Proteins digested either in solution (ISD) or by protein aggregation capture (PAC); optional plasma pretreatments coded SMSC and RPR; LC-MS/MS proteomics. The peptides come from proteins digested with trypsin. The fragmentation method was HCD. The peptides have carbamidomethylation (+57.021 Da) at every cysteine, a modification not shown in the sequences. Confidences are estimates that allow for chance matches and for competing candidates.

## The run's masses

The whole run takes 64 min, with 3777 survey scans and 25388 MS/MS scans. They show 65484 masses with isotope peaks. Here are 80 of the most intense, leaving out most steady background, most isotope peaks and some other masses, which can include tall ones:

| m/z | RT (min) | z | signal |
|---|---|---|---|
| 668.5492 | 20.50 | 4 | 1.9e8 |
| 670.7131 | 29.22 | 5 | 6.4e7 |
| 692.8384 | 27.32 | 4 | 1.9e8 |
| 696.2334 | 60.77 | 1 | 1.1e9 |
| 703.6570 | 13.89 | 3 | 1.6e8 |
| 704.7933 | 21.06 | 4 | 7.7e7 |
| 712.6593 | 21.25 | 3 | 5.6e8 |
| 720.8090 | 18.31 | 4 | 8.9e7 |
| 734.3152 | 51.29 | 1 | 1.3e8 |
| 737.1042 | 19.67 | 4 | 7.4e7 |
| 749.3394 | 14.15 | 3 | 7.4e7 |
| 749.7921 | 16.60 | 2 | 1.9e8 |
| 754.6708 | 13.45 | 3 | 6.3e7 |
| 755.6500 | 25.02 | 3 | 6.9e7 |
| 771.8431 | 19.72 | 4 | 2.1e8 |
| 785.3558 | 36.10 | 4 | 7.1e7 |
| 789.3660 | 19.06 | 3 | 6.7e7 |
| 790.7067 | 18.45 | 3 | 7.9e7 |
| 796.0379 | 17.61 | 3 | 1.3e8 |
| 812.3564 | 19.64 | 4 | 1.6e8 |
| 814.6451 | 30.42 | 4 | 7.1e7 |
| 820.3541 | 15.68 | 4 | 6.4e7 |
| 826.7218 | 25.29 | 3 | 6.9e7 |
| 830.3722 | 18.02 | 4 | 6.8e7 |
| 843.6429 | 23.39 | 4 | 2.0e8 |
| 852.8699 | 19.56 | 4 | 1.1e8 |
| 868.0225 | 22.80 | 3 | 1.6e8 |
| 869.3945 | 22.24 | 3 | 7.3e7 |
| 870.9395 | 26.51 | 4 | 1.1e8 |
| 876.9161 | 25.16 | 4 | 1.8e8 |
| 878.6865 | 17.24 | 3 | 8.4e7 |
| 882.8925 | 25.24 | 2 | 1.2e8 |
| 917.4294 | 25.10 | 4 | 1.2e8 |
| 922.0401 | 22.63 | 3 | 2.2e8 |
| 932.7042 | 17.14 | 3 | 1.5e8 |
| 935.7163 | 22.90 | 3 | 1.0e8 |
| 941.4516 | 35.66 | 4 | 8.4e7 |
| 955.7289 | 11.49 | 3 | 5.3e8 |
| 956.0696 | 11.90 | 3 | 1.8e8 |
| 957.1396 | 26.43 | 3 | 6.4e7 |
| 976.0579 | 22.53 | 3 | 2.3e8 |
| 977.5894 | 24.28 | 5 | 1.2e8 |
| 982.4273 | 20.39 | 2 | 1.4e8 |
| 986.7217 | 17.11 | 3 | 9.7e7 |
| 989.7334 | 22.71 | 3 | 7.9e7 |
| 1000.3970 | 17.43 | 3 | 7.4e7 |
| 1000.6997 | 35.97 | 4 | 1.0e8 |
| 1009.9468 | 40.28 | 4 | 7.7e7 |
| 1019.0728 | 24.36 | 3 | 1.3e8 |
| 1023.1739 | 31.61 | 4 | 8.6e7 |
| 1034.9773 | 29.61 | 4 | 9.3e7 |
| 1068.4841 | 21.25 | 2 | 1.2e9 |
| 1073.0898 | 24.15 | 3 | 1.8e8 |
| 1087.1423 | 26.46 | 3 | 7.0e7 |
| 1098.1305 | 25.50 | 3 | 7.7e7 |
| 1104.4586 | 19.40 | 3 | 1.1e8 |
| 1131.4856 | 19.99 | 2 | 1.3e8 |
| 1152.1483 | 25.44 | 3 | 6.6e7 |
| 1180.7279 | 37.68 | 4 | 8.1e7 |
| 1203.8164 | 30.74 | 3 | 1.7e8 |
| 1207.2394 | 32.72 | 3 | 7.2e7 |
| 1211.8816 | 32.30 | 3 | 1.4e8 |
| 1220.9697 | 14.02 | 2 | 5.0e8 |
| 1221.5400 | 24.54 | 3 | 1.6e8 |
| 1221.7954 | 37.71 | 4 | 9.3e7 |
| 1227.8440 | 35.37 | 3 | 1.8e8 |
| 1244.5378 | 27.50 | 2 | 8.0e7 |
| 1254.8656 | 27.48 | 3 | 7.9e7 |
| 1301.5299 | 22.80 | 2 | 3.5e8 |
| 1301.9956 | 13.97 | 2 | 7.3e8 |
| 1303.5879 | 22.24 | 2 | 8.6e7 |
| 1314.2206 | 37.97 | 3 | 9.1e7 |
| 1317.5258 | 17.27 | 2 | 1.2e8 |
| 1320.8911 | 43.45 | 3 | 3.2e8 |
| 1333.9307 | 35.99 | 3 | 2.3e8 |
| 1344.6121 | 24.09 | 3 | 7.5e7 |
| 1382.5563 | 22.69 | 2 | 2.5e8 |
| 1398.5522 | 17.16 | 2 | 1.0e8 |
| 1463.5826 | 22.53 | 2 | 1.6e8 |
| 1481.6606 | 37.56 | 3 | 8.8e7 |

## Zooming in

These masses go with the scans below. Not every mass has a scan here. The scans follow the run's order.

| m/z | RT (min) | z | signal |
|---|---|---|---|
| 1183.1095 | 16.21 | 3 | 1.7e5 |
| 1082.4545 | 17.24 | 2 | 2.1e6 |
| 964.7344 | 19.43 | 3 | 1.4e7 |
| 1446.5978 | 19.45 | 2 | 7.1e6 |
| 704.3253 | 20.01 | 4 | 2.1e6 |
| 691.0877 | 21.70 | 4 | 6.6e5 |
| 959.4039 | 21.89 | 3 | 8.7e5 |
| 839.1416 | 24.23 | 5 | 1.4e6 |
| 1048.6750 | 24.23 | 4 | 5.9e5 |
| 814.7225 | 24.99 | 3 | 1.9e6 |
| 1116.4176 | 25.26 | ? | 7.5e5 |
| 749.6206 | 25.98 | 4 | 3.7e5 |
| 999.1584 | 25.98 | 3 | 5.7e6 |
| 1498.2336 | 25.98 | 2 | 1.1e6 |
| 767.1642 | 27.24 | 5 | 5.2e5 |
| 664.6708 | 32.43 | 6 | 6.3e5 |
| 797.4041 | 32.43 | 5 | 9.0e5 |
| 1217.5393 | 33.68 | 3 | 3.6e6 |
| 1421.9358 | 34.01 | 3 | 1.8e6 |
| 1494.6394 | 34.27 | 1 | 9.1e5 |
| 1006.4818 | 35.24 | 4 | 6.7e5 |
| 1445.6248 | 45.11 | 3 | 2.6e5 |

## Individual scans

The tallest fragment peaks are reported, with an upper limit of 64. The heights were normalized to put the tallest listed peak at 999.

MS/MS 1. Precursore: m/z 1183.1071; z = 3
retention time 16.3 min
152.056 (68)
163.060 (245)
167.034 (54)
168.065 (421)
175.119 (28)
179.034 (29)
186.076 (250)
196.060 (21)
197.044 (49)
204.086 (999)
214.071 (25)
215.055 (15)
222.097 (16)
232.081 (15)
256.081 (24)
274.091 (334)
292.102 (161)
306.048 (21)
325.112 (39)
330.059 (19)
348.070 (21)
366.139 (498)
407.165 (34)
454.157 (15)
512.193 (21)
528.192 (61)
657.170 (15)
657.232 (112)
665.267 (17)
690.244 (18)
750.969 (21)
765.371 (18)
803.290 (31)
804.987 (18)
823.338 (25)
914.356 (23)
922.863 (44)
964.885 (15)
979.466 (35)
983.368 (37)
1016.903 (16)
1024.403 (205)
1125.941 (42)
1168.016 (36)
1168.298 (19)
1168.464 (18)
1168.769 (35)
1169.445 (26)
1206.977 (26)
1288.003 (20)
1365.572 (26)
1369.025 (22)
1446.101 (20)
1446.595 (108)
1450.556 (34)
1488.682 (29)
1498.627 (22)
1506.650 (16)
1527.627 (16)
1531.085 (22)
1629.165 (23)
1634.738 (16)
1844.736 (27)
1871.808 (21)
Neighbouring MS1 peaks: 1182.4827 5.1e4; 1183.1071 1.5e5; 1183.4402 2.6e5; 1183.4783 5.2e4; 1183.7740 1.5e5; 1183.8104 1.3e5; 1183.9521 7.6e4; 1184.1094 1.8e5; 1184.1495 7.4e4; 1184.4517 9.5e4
Matched peaks: 168.065 (oxonium HexNAc-2H2O) | 175.119 (y1) | 186.076 (oxonium HexNAc-H2O) | 204.086 (oxonium HexNAc) | 366.139 (oxonium HexHexNAc) | 528.192 (oxonium Hex2HexNAc) | 665.267 (y5) | 750.969 (Y2(3+)) | 804.987 (Y3(3+)) | 823.338 (y7) | 922.863 (Y0(2+)) | 983.368 (y8) | 1024.403 (Y1(2+)) | 1125.941 (Y2(2+)) | 1206.977 (Y3(2+)) | 1288.003 (Y4(2+)) | 1369.025 (Y5(2+)) | 1844.736 (Y0)
Proposed sequence: FANNTEGQCGTCTNDR, glycosylated (about 1703 Da of glycan, composition uncertain) [0.90]

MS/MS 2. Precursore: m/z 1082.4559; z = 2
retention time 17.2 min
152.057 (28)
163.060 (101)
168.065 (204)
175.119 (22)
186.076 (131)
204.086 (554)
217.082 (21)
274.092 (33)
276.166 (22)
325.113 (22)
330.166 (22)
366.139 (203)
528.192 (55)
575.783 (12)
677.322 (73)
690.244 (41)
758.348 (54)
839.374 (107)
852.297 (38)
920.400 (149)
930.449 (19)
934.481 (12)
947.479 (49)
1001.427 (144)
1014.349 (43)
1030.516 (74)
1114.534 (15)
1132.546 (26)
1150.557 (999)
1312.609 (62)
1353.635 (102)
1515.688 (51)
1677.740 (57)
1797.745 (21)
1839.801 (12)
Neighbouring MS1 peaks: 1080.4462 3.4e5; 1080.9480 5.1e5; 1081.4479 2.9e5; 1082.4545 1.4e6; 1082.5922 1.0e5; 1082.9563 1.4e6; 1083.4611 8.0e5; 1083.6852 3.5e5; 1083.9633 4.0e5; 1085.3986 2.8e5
Matched peaks: 168.065 (oxonium HexNAc-2H2O) | 175.119 (y1) | 186.076 (oxonium HexNAc-H2O) | 204.086 (oxonium HexNAc) | 217.082 (b2) | 276.166 (y2) | 330.166 (b3) | 366.139 (oxonium HexHexNAc) | 528.192 (oxonium Hex2HexNAc) | 575.783 (Y1(2+)) | 677.322 (Y2(2+)) | 758.348 (Y3(2+)) | 839.374 (Y4(2+)) | 920.400 (Y5(2+)) | 947.479 (Y0) | 1150.557 (Y1) | 1353.635 (Y2) | 1515.688 (Y3) | 1677.740 (Y4) | 1839.801 (Y5)
Proposed sequence: SELVN(HexNAc2Hex5)ETR [0.90]

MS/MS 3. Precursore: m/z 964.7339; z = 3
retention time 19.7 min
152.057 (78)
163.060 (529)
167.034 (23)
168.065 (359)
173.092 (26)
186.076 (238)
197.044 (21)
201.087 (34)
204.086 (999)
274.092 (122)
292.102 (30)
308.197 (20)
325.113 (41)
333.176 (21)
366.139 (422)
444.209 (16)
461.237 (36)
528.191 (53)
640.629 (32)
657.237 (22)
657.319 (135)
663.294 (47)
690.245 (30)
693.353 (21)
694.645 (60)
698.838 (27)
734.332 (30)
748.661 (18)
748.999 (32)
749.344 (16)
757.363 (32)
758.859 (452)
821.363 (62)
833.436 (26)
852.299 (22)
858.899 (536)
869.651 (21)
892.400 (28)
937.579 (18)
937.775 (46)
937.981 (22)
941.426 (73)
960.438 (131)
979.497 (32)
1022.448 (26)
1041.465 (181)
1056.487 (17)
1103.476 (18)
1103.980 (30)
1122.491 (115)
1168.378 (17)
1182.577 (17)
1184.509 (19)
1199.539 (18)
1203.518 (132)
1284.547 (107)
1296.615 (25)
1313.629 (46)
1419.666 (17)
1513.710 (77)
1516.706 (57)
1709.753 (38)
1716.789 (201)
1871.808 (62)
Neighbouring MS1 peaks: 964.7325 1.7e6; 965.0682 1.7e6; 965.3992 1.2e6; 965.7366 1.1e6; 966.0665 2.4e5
Matched peaks: 168.065 (oxonium HexNAc-2H2O) | 173.092 (a2) | 186.076 (oxonium HexNAc-H2O) | 201.087 (b2) | 204.086 (oxonium HexNAc) | 308.197 (internal PPL) | 333.176 (y3) | 366.139 (oxonium HexHexNAc) | 444.209 (y4-NH3) | 461.237 (y4) | 528.191 (oxonium Hex2HexNAc) | 640.629 (Y2(3+)) | 657.319 (y13(2+)) | 663.294 (y6) | 693.353 (b7) | 694.645 (Y3(3+)) | 734.332 (y7) | 748.661 (Y4(3+)) | 748.999 (Y4(3+)+i) | 757.363 (Y0(2+)) | 821.363 (y8) | 858.899 (Y1(2+)) | 892.400 (y9) | 960.438 (Y2(2+)) | 1041.465 (Y3(2+)) | 1122.491 (Y4(2+)) | 1203.518 (Y5(2+)) | 1296.615 (y13-NH3) | 1313.629 (y13) | 1513.710 (Y0) | 1716.789 (Y1)
Proposed sequence: AEPPLNASASDQGEK, glycosylated (about 1378 Da of glycan, composition uncertain) [0.90]

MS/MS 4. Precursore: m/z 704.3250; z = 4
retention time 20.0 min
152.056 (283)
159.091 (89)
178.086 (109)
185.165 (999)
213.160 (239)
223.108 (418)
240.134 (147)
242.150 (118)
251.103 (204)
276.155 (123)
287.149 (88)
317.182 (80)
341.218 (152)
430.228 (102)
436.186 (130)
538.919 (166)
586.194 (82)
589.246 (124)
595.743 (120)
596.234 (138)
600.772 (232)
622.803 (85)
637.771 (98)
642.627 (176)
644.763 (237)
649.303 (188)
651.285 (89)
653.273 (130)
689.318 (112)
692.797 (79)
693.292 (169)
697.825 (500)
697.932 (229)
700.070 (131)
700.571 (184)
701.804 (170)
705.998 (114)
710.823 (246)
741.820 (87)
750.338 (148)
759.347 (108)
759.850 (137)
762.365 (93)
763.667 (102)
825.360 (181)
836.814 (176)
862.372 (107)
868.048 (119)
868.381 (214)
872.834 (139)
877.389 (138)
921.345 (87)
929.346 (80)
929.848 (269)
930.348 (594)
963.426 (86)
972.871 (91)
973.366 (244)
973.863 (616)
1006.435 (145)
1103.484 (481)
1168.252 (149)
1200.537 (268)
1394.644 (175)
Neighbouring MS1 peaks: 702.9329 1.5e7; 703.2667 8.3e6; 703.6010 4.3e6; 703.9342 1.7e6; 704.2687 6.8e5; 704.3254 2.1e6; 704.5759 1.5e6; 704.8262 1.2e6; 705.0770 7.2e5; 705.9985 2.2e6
Matched peaks: 159.091 (Imm-W) | 185.165 (a2) | 213.160 (b2) | 242.150 (internal IQ) | 276.155 (y2) | 341.218 (b3) | 538.919 (b13(3+)) | 600.772 (y10(2+)) | 649.303 (y11(2+)) | 651.285 (y21(4+)) | 689.318 (y12-NH3(2+)) | 697.825 (y12(2+)) | 700.070 (precursor-NH3(4+)) | 710.823 (b11(2+)) | 750.338 (b12-H2O(2+)) | 759.347 (b12(2+)) | 759.850 (b12(2+)+i) | 762.365 (y6) | 825.360 (y20(3+)) | 868.048 (y21(3+)) | 868.381 (y15-NH3(2+)) | 877.389 (y7) | 1006.435 (y8) | 1103.484 (y9) | 1200.537 (y10) | 1394.644 (y12)
Proposed sequence: VIQWCTHHKDDPPPPEDDENKEK [0.90]

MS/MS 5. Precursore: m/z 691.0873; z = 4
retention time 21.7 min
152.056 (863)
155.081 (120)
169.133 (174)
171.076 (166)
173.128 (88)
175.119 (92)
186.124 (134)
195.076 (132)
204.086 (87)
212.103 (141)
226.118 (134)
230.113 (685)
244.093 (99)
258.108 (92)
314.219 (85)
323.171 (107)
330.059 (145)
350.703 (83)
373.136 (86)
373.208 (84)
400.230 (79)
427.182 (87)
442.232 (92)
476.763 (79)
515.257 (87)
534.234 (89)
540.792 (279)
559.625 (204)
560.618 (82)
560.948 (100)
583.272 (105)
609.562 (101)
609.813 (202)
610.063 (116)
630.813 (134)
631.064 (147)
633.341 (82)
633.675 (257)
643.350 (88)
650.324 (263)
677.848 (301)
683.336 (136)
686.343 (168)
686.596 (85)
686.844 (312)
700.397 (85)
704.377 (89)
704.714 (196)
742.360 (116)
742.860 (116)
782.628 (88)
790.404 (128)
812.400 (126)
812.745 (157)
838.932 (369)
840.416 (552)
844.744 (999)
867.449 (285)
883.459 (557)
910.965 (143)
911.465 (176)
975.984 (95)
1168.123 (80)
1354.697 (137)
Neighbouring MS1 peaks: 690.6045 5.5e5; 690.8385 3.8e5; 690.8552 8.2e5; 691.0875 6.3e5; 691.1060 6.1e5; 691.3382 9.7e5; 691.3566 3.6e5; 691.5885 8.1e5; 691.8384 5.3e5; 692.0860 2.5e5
Matched peaks: 212.103 (b2-H2O) | 230.113 (b2) | 244.093 (internal GEG) | 258.108 (internal AEG) | 314.219 (y3-H2O) | 323.171 (internal PPQ) | 350.703 (y7(2+)) | 559.625 (y17(3+)) | 583.272 (internal PGEGLE) | 677.848 (y14(2+)) | 683.336 (b7) | 700.397 (y7) | 790.404 (y16(2+)) | 812.400 (y25(3+)) | 838.932 (y17(2+)) | 844.744 (y26(3+)) | 867.449 (y18(2+)) | 910.965 (y19(2+)) | 911.465 (y19(2+)+i) | 1354.697 (y14)
Proposed sequence: TQPGEGLEESGPPQPGGKEDAPAAEGKK [0.90]

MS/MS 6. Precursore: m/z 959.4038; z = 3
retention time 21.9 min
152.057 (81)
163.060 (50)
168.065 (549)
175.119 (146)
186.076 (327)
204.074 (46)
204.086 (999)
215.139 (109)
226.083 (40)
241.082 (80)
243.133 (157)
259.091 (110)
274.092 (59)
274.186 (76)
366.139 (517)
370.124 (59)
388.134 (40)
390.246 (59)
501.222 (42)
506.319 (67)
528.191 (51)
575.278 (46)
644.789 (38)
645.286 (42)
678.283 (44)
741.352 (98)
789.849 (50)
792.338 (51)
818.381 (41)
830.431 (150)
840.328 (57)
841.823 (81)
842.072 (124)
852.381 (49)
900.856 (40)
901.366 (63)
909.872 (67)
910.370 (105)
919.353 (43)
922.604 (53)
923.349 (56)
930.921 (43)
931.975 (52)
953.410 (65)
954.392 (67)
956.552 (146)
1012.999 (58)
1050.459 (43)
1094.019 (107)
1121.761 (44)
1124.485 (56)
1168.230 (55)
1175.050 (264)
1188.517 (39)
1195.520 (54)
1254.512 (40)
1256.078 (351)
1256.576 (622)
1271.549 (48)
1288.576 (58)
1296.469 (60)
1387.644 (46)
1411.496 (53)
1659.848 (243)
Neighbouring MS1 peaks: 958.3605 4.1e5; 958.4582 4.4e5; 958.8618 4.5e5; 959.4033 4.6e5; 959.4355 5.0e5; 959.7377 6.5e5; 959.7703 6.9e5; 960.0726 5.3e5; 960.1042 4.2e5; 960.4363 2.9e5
Matched peaks: 215.139 (a2) | 243.133 (b2) | 501.222 (b4) | 644.789 (y11(2+)) | 645.286 (y11(2+)+i) | 818.381 (y7) | 953.410 (precursor-H2O(3+)) | 1050.459 (y19-H2O(2+)) | 1188.517 (y21(2+)) | 1271.549 (y11-NH3) | 1288.576 (y11) | 1387.644 (y12)
Proposed sequence: IEEEEEEENGDSVVQNNNTSQMSHK [0.60] or something else [0.40]

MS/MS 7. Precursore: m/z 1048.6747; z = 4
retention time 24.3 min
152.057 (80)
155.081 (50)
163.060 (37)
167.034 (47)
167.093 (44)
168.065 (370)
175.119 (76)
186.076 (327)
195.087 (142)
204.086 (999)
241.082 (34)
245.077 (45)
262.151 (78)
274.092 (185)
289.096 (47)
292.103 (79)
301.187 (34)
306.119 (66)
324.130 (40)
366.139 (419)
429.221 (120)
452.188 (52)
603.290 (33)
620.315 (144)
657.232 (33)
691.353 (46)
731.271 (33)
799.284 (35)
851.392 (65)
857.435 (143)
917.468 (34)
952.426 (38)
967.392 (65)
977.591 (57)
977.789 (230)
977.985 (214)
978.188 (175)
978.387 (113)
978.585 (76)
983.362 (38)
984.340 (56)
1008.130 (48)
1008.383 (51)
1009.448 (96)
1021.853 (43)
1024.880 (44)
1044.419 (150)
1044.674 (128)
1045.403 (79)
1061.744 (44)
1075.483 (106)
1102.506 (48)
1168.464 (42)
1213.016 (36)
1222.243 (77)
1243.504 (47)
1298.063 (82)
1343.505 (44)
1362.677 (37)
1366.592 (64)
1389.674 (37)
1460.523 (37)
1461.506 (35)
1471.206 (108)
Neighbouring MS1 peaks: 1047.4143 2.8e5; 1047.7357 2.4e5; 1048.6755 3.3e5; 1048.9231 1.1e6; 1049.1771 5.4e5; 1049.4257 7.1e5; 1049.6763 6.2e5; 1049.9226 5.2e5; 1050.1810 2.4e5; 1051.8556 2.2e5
Matched peaks: 167.093 (a2) | 175.119 (y1) | 195.087 (b2) | 306.119 (b3-H2O) | 324.130 (b3) | 452.188 (b4) | 603.290 (y6-NH3) | 620.315 (y6) | 691.353 (y7) | 799.284 (b13(2+)) | 851.392 (y8) | 952.426 (y9) | 984.340 (b8) | 1009.448 (y10) | 1021.853 (b17(2+)) | 1044.419 (precursor-NH3(4+)) | 1044.674 (precursor-NH3(4+)+i) | 1061.744 (b28(3+)) | 1075.483 (y21(2+)) | 1213.016 (y23(2+)) | 1298.063 (y25(2+)) | 1366.592 (y26(2+))
Proposed sequence: HGEQCQEDCGCVHGLCDNRPGSGGVCQQGTCAPGFSGR [0.90]

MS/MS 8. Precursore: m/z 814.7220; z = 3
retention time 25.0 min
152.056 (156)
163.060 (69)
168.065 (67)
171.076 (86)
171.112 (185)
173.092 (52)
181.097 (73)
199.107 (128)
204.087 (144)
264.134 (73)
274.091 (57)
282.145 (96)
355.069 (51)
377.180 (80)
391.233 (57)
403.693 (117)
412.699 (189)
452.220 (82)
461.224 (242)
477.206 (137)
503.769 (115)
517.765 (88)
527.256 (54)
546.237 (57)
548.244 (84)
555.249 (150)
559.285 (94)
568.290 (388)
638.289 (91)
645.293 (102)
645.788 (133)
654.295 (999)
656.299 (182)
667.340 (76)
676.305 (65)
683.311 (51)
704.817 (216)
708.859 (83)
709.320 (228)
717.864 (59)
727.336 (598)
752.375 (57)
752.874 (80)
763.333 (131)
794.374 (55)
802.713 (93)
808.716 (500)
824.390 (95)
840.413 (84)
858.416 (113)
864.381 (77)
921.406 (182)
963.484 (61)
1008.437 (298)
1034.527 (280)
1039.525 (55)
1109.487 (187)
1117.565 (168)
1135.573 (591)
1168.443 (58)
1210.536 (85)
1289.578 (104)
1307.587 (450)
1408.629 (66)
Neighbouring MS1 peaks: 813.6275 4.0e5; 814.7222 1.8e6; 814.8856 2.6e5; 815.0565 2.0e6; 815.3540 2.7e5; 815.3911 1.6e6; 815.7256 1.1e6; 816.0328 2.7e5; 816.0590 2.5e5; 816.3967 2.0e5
Matched peaks: 171.112 (internal TP-CO) | 173.092 (b2) | 181.097 (internal TP-H2O) | 199.107 (internal TP) | 403.693 (b9-H2O(2+)) | 412.699 (b9(2+)) | 452.220 (b10-H2O(2+)) | 461.224 (b10(2+)) | 477.206 (y4) | 517.765 (b11(2+)) | 527.256 (a6) | 546.237 (y11-H2O(2+)) | 548.244 (y5) | 555.249 (b6) | 559.285 (b12-H2O(2+)) | 568.290 (b12(2+)) | 638.289 (b7-H2O) | 645.293 (y13-H2O(2+)) | 645.788 (y13-NH3(2+)) | 654.295 (y13(2+)) | 656.299 (b7) | 667.340 (b14(2+)) | 676.305 (y6) | 704.817 (y14(2+)) | 708.859 (b15-H2O(2+)) | 709.320 (b8-H2O) | 717.864 (b15(2+)) | 727.336 (b8) | 752.375 (b16-H2O(2+)) | 752.874 (b16-H2O(2+)+i) | 763.333 (y7) | 808.716 (precursor-H2O(3+)) | 824.390 (b9) | 840.413 (b18(2+)) | 858.416 (y17(2+)) | 864.381 (y8) | 921.406 (y9) | 1008.437 (y10) | 1034.527 (b11) | 1109.487 (y11) | 1117.565 (b12-H2O) | 1135.573 (b12) | 1210.536 (y12) | 1289.578 (y13-H2O) | 1307.587 (y13) | 1408.629 (y14)
Proposed sequence: ATGSTHTAPPITPTTSGTSQAHSSF [0.99]

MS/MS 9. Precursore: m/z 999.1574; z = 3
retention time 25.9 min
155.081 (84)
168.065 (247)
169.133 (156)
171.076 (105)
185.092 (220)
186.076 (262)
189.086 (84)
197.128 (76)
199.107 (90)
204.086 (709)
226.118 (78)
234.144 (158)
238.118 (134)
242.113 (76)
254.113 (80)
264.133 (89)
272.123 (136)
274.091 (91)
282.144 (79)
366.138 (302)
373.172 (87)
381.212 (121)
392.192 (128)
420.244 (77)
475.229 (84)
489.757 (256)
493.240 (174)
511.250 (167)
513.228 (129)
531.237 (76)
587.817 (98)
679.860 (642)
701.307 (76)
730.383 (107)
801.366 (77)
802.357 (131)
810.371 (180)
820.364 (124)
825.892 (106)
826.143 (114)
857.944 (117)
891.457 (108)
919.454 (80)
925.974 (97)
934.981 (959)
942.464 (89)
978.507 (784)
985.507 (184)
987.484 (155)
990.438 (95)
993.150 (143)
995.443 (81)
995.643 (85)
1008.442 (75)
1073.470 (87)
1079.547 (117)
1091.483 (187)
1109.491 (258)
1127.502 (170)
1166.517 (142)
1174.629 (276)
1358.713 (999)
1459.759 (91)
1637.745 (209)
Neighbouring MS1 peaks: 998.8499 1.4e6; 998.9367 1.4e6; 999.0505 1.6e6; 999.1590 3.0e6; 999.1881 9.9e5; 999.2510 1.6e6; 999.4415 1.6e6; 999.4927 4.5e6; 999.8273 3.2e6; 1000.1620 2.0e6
Matched peaks: 155.081 (internal PG) | 169.133 (internal PV-CO) | 171.076 (b2-H2O) | 185.092 (internal PS) | 189.086 (b2) | 197.128 (internal PV) | 199.107 (internal TP) | 234.144 (y2) | 264.133 (internal PSP-H2O) | 272.123 (b3-H2O) | 282.144 (internal PSP) | 373.172 (b4-H2O) | 381.212 (internal PSPV) | 420.244 (y4) | 489.757 (y10(2+)) | 511.250 (internal PGPGTT) | 531.237 (b6-H2O) | 587.817 (y12(2+)) | 679.860 (y14(2+)) | 730.383 (y15(2+)) | 820.364 (b9-H2O) | 857.944 (y18(2+)) | 925.974 (y20-H2O(2+)) | 934.981 (y20(2+)) | 978.507 (y10) | 985.507 (y21(2+)) | 993.150 (precursor-H2O(3+)) | 1008.442 (b11-H2O) | 1079.547 (y23(2+)) | 1109.491 (b12-H2O) | 1127.502 (b12) | 1174.629 (y12) | 1358.713 (y14) | 1459.759 (y15) | 1637.745 (b18)
Proposed sequence: TSTTSASTTSTTPGPGTTPSPVPTTSTASVSK [0.90]

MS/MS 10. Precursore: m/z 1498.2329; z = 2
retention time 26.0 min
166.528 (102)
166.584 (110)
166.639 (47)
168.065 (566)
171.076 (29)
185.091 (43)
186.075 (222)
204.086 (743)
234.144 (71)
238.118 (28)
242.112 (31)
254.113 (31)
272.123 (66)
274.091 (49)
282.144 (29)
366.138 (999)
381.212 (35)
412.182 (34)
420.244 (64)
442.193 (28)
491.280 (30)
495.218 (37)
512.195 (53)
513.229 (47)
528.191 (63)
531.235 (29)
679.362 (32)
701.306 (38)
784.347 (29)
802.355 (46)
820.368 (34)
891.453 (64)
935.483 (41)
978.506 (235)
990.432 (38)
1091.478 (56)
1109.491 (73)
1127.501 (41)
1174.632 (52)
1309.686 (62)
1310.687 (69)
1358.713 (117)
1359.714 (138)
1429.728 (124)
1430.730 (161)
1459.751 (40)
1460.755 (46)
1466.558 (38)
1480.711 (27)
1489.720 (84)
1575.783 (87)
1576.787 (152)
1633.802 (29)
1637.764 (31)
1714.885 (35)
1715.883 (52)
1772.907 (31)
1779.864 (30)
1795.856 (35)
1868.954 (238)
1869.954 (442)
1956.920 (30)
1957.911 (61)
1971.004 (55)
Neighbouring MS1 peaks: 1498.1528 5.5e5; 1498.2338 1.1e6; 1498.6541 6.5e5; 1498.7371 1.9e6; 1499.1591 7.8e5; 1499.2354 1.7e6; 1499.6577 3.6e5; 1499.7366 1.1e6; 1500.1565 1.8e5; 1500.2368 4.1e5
Same neutral mass as scan 9, at another charge and at about the same time. Shared peaks include that scan's b12, y2, y4, y10, y12, y14 and y15.
Matched peaks: 171.076 (b2-H2O) | 234.144 (y2) | 272.123 (b3-H2O) | 420.244 (y4) | 491.280 (y5) | 531.235 (b6-H2O) | 679.362 (y7) | 820.368 (b9-H2O) | 978.506 (y10) | 1109.491 (b12-H2O) | 1127.501 (b12) | 1174.632 (y12) | 1358.713 (y14) | 1359.714 (y14+i) | 1459.751 (y15) | 1460.755 (y15+i) | 1489.720 (precursor-NH3(2+)) | 1714.885 (y18) | 1715.883 (y18+i) | 1868.954 (y20) | 1869.954 (y20+i)
Proposed sequence: TSTTSASTTSTTPGPGTTPSPVPTTSTASVSK [0.90]

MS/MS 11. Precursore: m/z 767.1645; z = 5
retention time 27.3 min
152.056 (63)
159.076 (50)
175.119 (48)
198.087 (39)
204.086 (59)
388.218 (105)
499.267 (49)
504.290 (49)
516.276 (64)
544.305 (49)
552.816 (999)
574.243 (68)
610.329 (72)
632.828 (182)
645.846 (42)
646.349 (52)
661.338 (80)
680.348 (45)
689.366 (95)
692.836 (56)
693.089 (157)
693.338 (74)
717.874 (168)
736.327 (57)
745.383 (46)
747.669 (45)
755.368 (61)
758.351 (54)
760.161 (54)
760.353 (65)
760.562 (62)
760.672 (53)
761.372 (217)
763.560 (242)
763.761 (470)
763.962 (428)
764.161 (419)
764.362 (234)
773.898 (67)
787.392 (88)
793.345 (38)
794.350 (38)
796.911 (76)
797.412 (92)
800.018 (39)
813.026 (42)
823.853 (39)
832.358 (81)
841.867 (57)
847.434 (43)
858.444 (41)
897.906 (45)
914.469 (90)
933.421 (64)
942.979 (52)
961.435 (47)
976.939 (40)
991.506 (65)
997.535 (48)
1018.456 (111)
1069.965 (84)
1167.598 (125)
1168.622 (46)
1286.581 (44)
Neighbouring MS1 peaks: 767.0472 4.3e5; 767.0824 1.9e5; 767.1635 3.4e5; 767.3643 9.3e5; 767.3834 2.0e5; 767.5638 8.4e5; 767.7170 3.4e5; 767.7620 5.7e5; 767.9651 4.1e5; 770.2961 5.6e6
Matched peaks: 159.076 (internal AS) | 175.119 (y1) | 504.290 (y10(2+)) | 544.305 (y11-NH3(2+)) | 552.816 (y11(2+)) | 574.243 (b5) | 610.329 (y12(2+)) | 645.846 (y13(2+)) | 646.349 (y13(2+)+i) | 689.366 (y14(2+)) | 717.874 (y15(2+)) | 763.560 (precursor-H2O(5+)) | 763.761 (precursor-NH3(5+)) | 763.962 (precursor-NH3(5+)+i) | 764.161 (precursor-NH3(5+)+2i) | 764.362 (precursor-NH3(5+)+3i) | 796.911 (y17(2+)) | 797.412 (y17(2+)+i) | 800.018 (b24(3+)) | 832.358 (b16-H2O(2+)) | 847.434 (y18(2+)) | 897.906 (b17(2+)) | 933.421 (b18(2+)) | 976.939 (b19(2+)) | 1069.965 (b21(2+))
Proposed sequence: MGFTHPPGHLSGCQSSLASGETGTGSADPPGGPRPGLTR [0.90]

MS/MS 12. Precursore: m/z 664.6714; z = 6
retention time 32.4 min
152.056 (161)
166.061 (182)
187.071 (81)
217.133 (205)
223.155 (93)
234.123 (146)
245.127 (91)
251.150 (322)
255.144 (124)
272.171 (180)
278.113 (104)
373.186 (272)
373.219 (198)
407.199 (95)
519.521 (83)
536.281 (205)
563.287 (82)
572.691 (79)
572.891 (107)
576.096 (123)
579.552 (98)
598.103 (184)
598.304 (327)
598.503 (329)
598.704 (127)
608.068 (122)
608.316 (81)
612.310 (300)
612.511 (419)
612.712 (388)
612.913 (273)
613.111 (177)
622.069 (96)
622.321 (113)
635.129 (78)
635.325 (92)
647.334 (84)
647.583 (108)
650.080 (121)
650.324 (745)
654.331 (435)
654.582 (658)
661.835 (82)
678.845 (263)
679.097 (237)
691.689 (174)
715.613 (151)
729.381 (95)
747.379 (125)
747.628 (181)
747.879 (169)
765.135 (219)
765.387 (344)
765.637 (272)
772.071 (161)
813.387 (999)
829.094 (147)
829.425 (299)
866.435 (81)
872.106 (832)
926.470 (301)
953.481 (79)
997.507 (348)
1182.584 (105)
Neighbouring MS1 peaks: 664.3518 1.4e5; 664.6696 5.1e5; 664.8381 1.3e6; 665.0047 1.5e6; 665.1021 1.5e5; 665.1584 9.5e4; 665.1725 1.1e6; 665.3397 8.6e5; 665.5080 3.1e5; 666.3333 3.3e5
Matched peaks: 217.133 (b4-H2O(2+)) | 223.155 (a2) | 251.150 (b2) | 255.144 (y2-NH3) | 272.171 (y2) | 373.186 (internal PFQ) | 373.219 (y3) | 407.199 (y6(2+)) | 536.281 (y4) | 563.287 (y9(2+)) | 650.324 (y5) | 661.835 (precursor-NH3(6+)) | 691.689 (b18(3+)) | 729.381 (b19(3+)) | 772.071 (b20(3+)) | 813.387 (y6) | 829.094 (b23(3+)) | 829.425 (b23(3+)+i) | 872.106 (b24(3+)) | 926.470 (y7) | 953.481 (b26(3+)) | 997.507 (y8)
Proposed sequence: IHSLSSNKPQRPVFTHENIQGGGEPFQALYNYTPR [0.90]

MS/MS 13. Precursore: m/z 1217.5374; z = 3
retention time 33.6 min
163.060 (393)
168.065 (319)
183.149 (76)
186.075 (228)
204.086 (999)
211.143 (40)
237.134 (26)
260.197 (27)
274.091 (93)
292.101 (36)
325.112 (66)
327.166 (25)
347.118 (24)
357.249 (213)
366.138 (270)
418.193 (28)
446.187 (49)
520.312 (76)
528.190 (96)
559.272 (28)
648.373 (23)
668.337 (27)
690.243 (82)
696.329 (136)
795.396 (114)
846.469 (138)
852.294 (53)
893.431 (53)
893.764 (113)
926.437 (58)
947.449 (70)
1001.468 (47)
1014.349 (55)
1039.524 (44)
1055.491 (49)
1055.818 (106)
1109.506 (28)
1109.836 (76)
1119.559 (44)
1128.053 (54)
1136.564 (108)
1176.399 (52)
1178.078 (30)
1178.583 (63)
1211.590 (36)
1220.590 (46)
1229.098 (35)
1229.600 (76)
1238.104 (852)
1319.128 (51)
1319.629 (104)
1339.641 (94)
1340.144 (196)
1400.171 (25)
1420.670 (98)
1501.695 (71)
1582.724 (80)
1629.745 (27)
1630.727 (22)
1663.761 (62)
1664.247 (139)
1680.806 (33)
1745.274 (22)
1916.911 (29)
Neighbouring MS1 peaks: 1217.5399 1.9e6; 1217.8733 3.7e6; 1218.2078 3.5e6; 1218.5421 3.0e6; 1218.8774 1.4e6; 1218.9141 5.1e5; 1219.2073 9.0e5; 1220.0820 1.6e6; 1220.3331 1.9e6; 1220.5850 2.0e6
Matched peaks: 168.065 (oxonium HexNAc-2H2O) | 183.149 (internal PI-CO) | 186.075 (oxonium HexNAc-H2O) | 204.086 (oxonium HexNAc) | 211.143 (internal PI) | 237.134 (internal HV) | 260.197 (y2) | 327.166 (internal PTGA) | 347.118 (b4) | 357.249 (y3) | 366.138 (oxonium HexHexNAc) | 418.193 (a5) | 446.187 (b5) | 520.312 (y4) | 528.190 (oxonium Hex2HexNAc) | 559.272 (b6) | 648.373 (y6) | 668.337 (a7) | 696.329 (b7) | 795.396 (b8) | 846.469 (y8) | 893.431 (Y2(3+)) | 893.764 (Y2(3+)+i) | 926.437 (b9) | 947.449 (Y3(3+)) | 1001.468 (Y4(3+)) | 1039.524 (b10) | 1055.491 (Y5(3+)) | 1055.818 (Y5(3+)+i) | 1119.559 (y11) | 1136.564 (Y0(2+)) | 1238.104 (Y1(2+)) | 1339.641 (Y2(2+)) | 1340.144 (Y2(2+)+i) | 1420.670 (Y3(2+)) | 1501.695 (Y4(2+)) | 1582.724 (Y5(2+)) | 1663.761 (b17-H2O)
Proposed sequence: DSSGVIHVMLNGSEPTGAYPIK carrying about 1378 Da of N-glycan of unsettled composition [0.90]

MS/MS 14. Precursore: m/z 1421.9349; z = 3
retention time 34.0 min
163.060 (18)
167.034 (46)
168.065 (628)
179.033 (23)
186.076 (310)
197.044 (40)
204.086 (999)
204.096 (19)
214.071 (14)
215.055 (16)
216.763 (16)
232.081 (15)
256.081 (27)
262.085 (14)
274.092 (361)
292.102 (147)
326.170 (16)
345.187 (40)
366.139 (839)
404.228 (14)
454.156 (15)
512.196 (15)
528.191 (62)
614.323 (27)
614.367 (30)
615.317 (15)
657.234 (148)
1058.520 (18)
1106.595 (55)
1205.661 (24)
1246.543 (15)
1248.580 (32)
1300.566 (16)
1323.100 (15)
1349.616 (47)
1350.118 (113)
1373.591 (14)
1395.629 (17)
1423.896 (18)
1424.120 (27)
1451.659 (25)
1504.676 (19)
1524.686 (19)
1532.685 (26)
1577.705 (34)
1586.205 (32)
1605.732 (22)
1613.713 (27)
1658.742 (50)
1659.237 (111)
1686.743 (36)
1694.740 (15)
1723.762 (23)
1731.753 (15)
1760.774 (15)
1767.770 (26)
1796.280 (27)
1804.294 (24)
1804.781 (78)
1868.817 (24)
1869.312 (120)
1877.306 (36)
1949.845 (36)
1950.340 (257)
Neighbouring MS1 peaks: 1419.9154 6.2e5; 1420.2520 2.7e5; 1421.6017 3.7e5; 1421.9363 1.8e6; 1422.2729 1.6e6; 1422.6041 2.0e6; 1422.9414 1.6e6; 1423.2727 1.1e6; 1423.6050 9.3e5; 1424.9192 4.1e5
Matched peaks: none
Proposed sequence: unknown

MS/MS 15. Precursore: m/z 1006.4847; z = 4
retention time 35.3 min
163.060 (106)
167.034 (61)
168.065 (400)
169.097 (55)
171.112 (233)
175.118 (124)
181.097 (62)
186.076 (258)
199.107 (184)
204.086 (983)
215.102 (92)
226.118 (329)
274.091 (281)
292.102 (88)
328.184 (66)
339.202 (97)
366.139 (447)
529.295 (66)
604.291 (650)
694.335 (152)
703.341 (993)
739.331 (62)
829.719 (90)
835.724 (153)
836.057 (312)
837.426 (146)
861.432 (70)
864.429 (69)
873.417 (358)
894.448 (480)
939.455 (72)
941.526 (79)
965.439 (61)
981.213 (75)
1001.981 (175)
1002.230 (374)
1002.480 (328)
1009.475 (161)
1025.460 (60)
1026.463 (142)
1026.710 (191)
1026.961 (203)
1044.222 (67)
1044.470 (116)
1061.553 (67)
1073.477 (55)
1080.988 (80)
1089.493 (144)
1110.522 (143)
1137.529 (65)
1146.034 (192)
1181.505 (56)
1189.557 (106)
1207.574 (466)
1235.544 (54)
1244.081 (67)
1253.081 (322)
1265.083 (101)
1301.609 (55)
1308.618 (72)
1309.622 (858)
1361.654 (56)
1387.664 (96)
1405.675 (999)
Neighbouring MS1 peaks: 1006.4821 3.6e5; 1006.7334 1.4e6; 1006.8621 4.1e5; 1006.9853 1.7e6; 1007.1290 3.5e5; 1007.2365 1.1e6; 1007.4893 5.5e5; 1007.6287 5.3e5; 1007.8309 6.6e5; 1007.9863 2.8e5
Matched peaks: 171.112 (internal LG) | 175.118 (y1) | 181.097 (internal PT-H2O) | 199.107 (internal PT) | 215.102 (b2) | 226.118 (internal PQ) | 328.184 (b3) | 339.202 (internal IPQ) | 604.291 (y11(2+)) | 694.335 (y13-H2O(2+)) | 703.341 (y13(2+)) | 835.724 (b23(3+)) | 836.057 (b23(3+)+i) | 837.426 (y7) | 873.417 (b24(3+)) | 894.448 (y8) | 939.455 (b26(3+)) | 1001.981 (precursor-H2O(4+)) | 1002.230 (precursor-NH3(4+)) | 1002.480 (precursor-NH3(4+)+i) | 1009.475 (y9) | 1110.522 (y10) | 1189.557 (y11-H2O) | 1207.574 (y11) | 1244.081 (b23-H2O(2+)) | 1253.081 (b23(2+)) | 1308.618 (y12) | 1309.622 (b24(2+)) | 1387.664 (y13-H2O) | 1405.675 (y13)
Proposed sequence: VDIPQLGVSDKENNSAHNEQNSQIPTPTDGPSFTVMR [0.90]

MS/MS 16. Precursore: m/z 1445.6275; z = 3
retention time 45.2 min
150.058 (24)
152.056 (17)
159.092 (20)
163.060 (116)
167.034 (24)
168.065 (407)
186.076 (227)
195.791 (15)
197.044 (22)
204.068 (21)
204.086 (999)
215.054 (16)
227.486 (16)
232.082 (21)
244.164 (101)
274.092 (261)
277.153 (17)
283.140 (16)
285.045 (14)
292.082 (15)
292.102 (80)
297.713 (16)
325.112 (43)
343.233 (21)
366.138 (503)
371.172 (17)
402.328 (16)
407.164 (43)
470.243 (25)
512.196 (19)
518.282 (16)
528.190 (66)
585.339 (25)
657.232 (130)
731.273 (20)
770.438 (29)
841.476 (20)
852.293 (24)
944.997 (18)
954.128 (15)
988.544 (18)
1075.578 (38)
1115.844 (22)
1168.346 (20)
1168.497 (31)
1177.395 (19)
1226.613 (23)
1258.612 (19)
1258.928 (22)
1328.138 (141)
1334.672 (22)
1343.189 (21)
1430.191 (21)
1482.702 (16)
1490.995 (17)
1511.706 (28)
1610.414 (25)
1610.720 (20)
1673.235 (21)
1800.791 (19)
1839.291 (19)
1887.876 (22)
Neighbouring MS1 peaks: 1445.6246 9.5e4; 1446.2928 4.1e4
Matched peaks: 159.092 (Imm-W) | 168.065 (oxonium HexNAc-2H2O) | 186.076 (oxonium HexNAc-H2O) | 204.086 (oxonium HexNAc) | 244.164 (y2) | 274.092 (oxonium NeuAc-H2O) | 292.082 (b2) | 292.102 (oxonium NeuAc) | 343.233 (y3) | 366.138 (oxonium HexHexNAc) | 512.196 (oxonium HexHexNAcFuc) | 528.190 (oxonium Hex2HexNAc) | 657.232 (oxonium HexHexNAcNeuAc) | 770.438 (y7) | 841.476 (y8) | 988.544 (y9) | 1075.578 (y10) | 1226.613 (Y0(2+)) | 1328.138 (Y1(2+))
Proposed sequence: CMWSSALNSLNLSFAGLEQVPK plus an N-glycan near 1882 Da; its composition is open, taking the precursor as the M+1 isotope peak [0.90]

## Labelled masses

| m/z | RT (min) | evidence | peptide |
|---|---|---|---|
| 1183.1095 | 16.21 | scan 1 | FANNTEGQCGTCTNDR, glycosylated (about 1703 Da of glycan, composition uncertain) |
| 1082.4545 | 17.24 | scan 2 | SELVN(HexNAc2Hex5)ETR |
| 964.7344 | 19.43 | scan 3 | AEPPLNASASDQGEK plus an N-glycan near 1378 Da; its composition is open |
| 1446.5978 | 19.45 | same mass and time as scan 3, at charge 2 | AEPPLNASASDQGEK with an N-glycan of about 1378 Da, composition not settled |
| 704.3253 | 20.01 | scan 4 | VIQWCTHHKDDPPPPEDDENKEK |
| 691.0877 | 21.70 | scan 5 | TQPGEGLEESGPPQPGGKEDAPAAEGKK |
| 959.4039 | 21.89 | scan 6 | IEEEEEEENGDSVVQNNNTSQMSHK (uncertain) |
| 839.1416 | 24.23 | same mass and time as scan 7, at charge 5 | HGEQCQEDCGCVHGLCDNRPGSGGVCQQGTCAPGFSGR |
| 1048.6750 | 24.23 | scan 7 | HGEQCQEDCGCVHGLCDNRPGSGGVCQQGTCAPGFSGR |
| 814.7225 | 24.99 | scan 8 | ATGSTHTAPPITPTTSGTSQAHSSF |
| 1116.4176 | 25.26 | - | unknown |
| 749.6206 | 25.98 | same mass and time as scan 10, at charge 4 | TSTTSASTTSTTPGPGTTPSPVPTTSTASVSK |
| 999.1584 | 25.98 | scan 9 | TSTTSASTTSTTPGPGTTPSPVPTTSTASVSK |
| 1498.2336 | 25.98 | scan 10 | TSTTSASTTSTTPGPGTTPSPVPTTSTASVSK |
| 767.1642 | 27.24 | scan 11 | MGFTHPPGHLSGCQSSLASGETGTGSADPPGGPRPGLTR |
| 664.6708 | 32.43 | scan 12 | IHSLSSNKPQRPVFTHENIQGGGEPFQALYNYTPR |
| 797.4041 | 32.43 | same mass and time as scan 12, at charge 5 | IHSLSSNKPQRPVFTHENIQGGGEPFQALYNYTPR |
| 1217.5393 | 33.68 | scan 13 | DSSGVIHVMLNGSEPTGAYPIK plus an N-glycan near 1378 Da; its composition is open |
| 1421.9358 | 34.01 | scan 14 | unknown |
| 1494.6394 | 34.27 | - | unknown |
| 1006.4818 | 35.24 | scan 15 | VDIPQLGVSDKENNSAHNEQNSQIPTPTDGPSFTVMR |
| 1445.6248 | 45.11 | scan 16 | CMWSSALNSLNLSFAGLEQVPK carrying about 1882 Da of N-glycan of unsettled composition, taking the precursor as the M+1 isotope peak |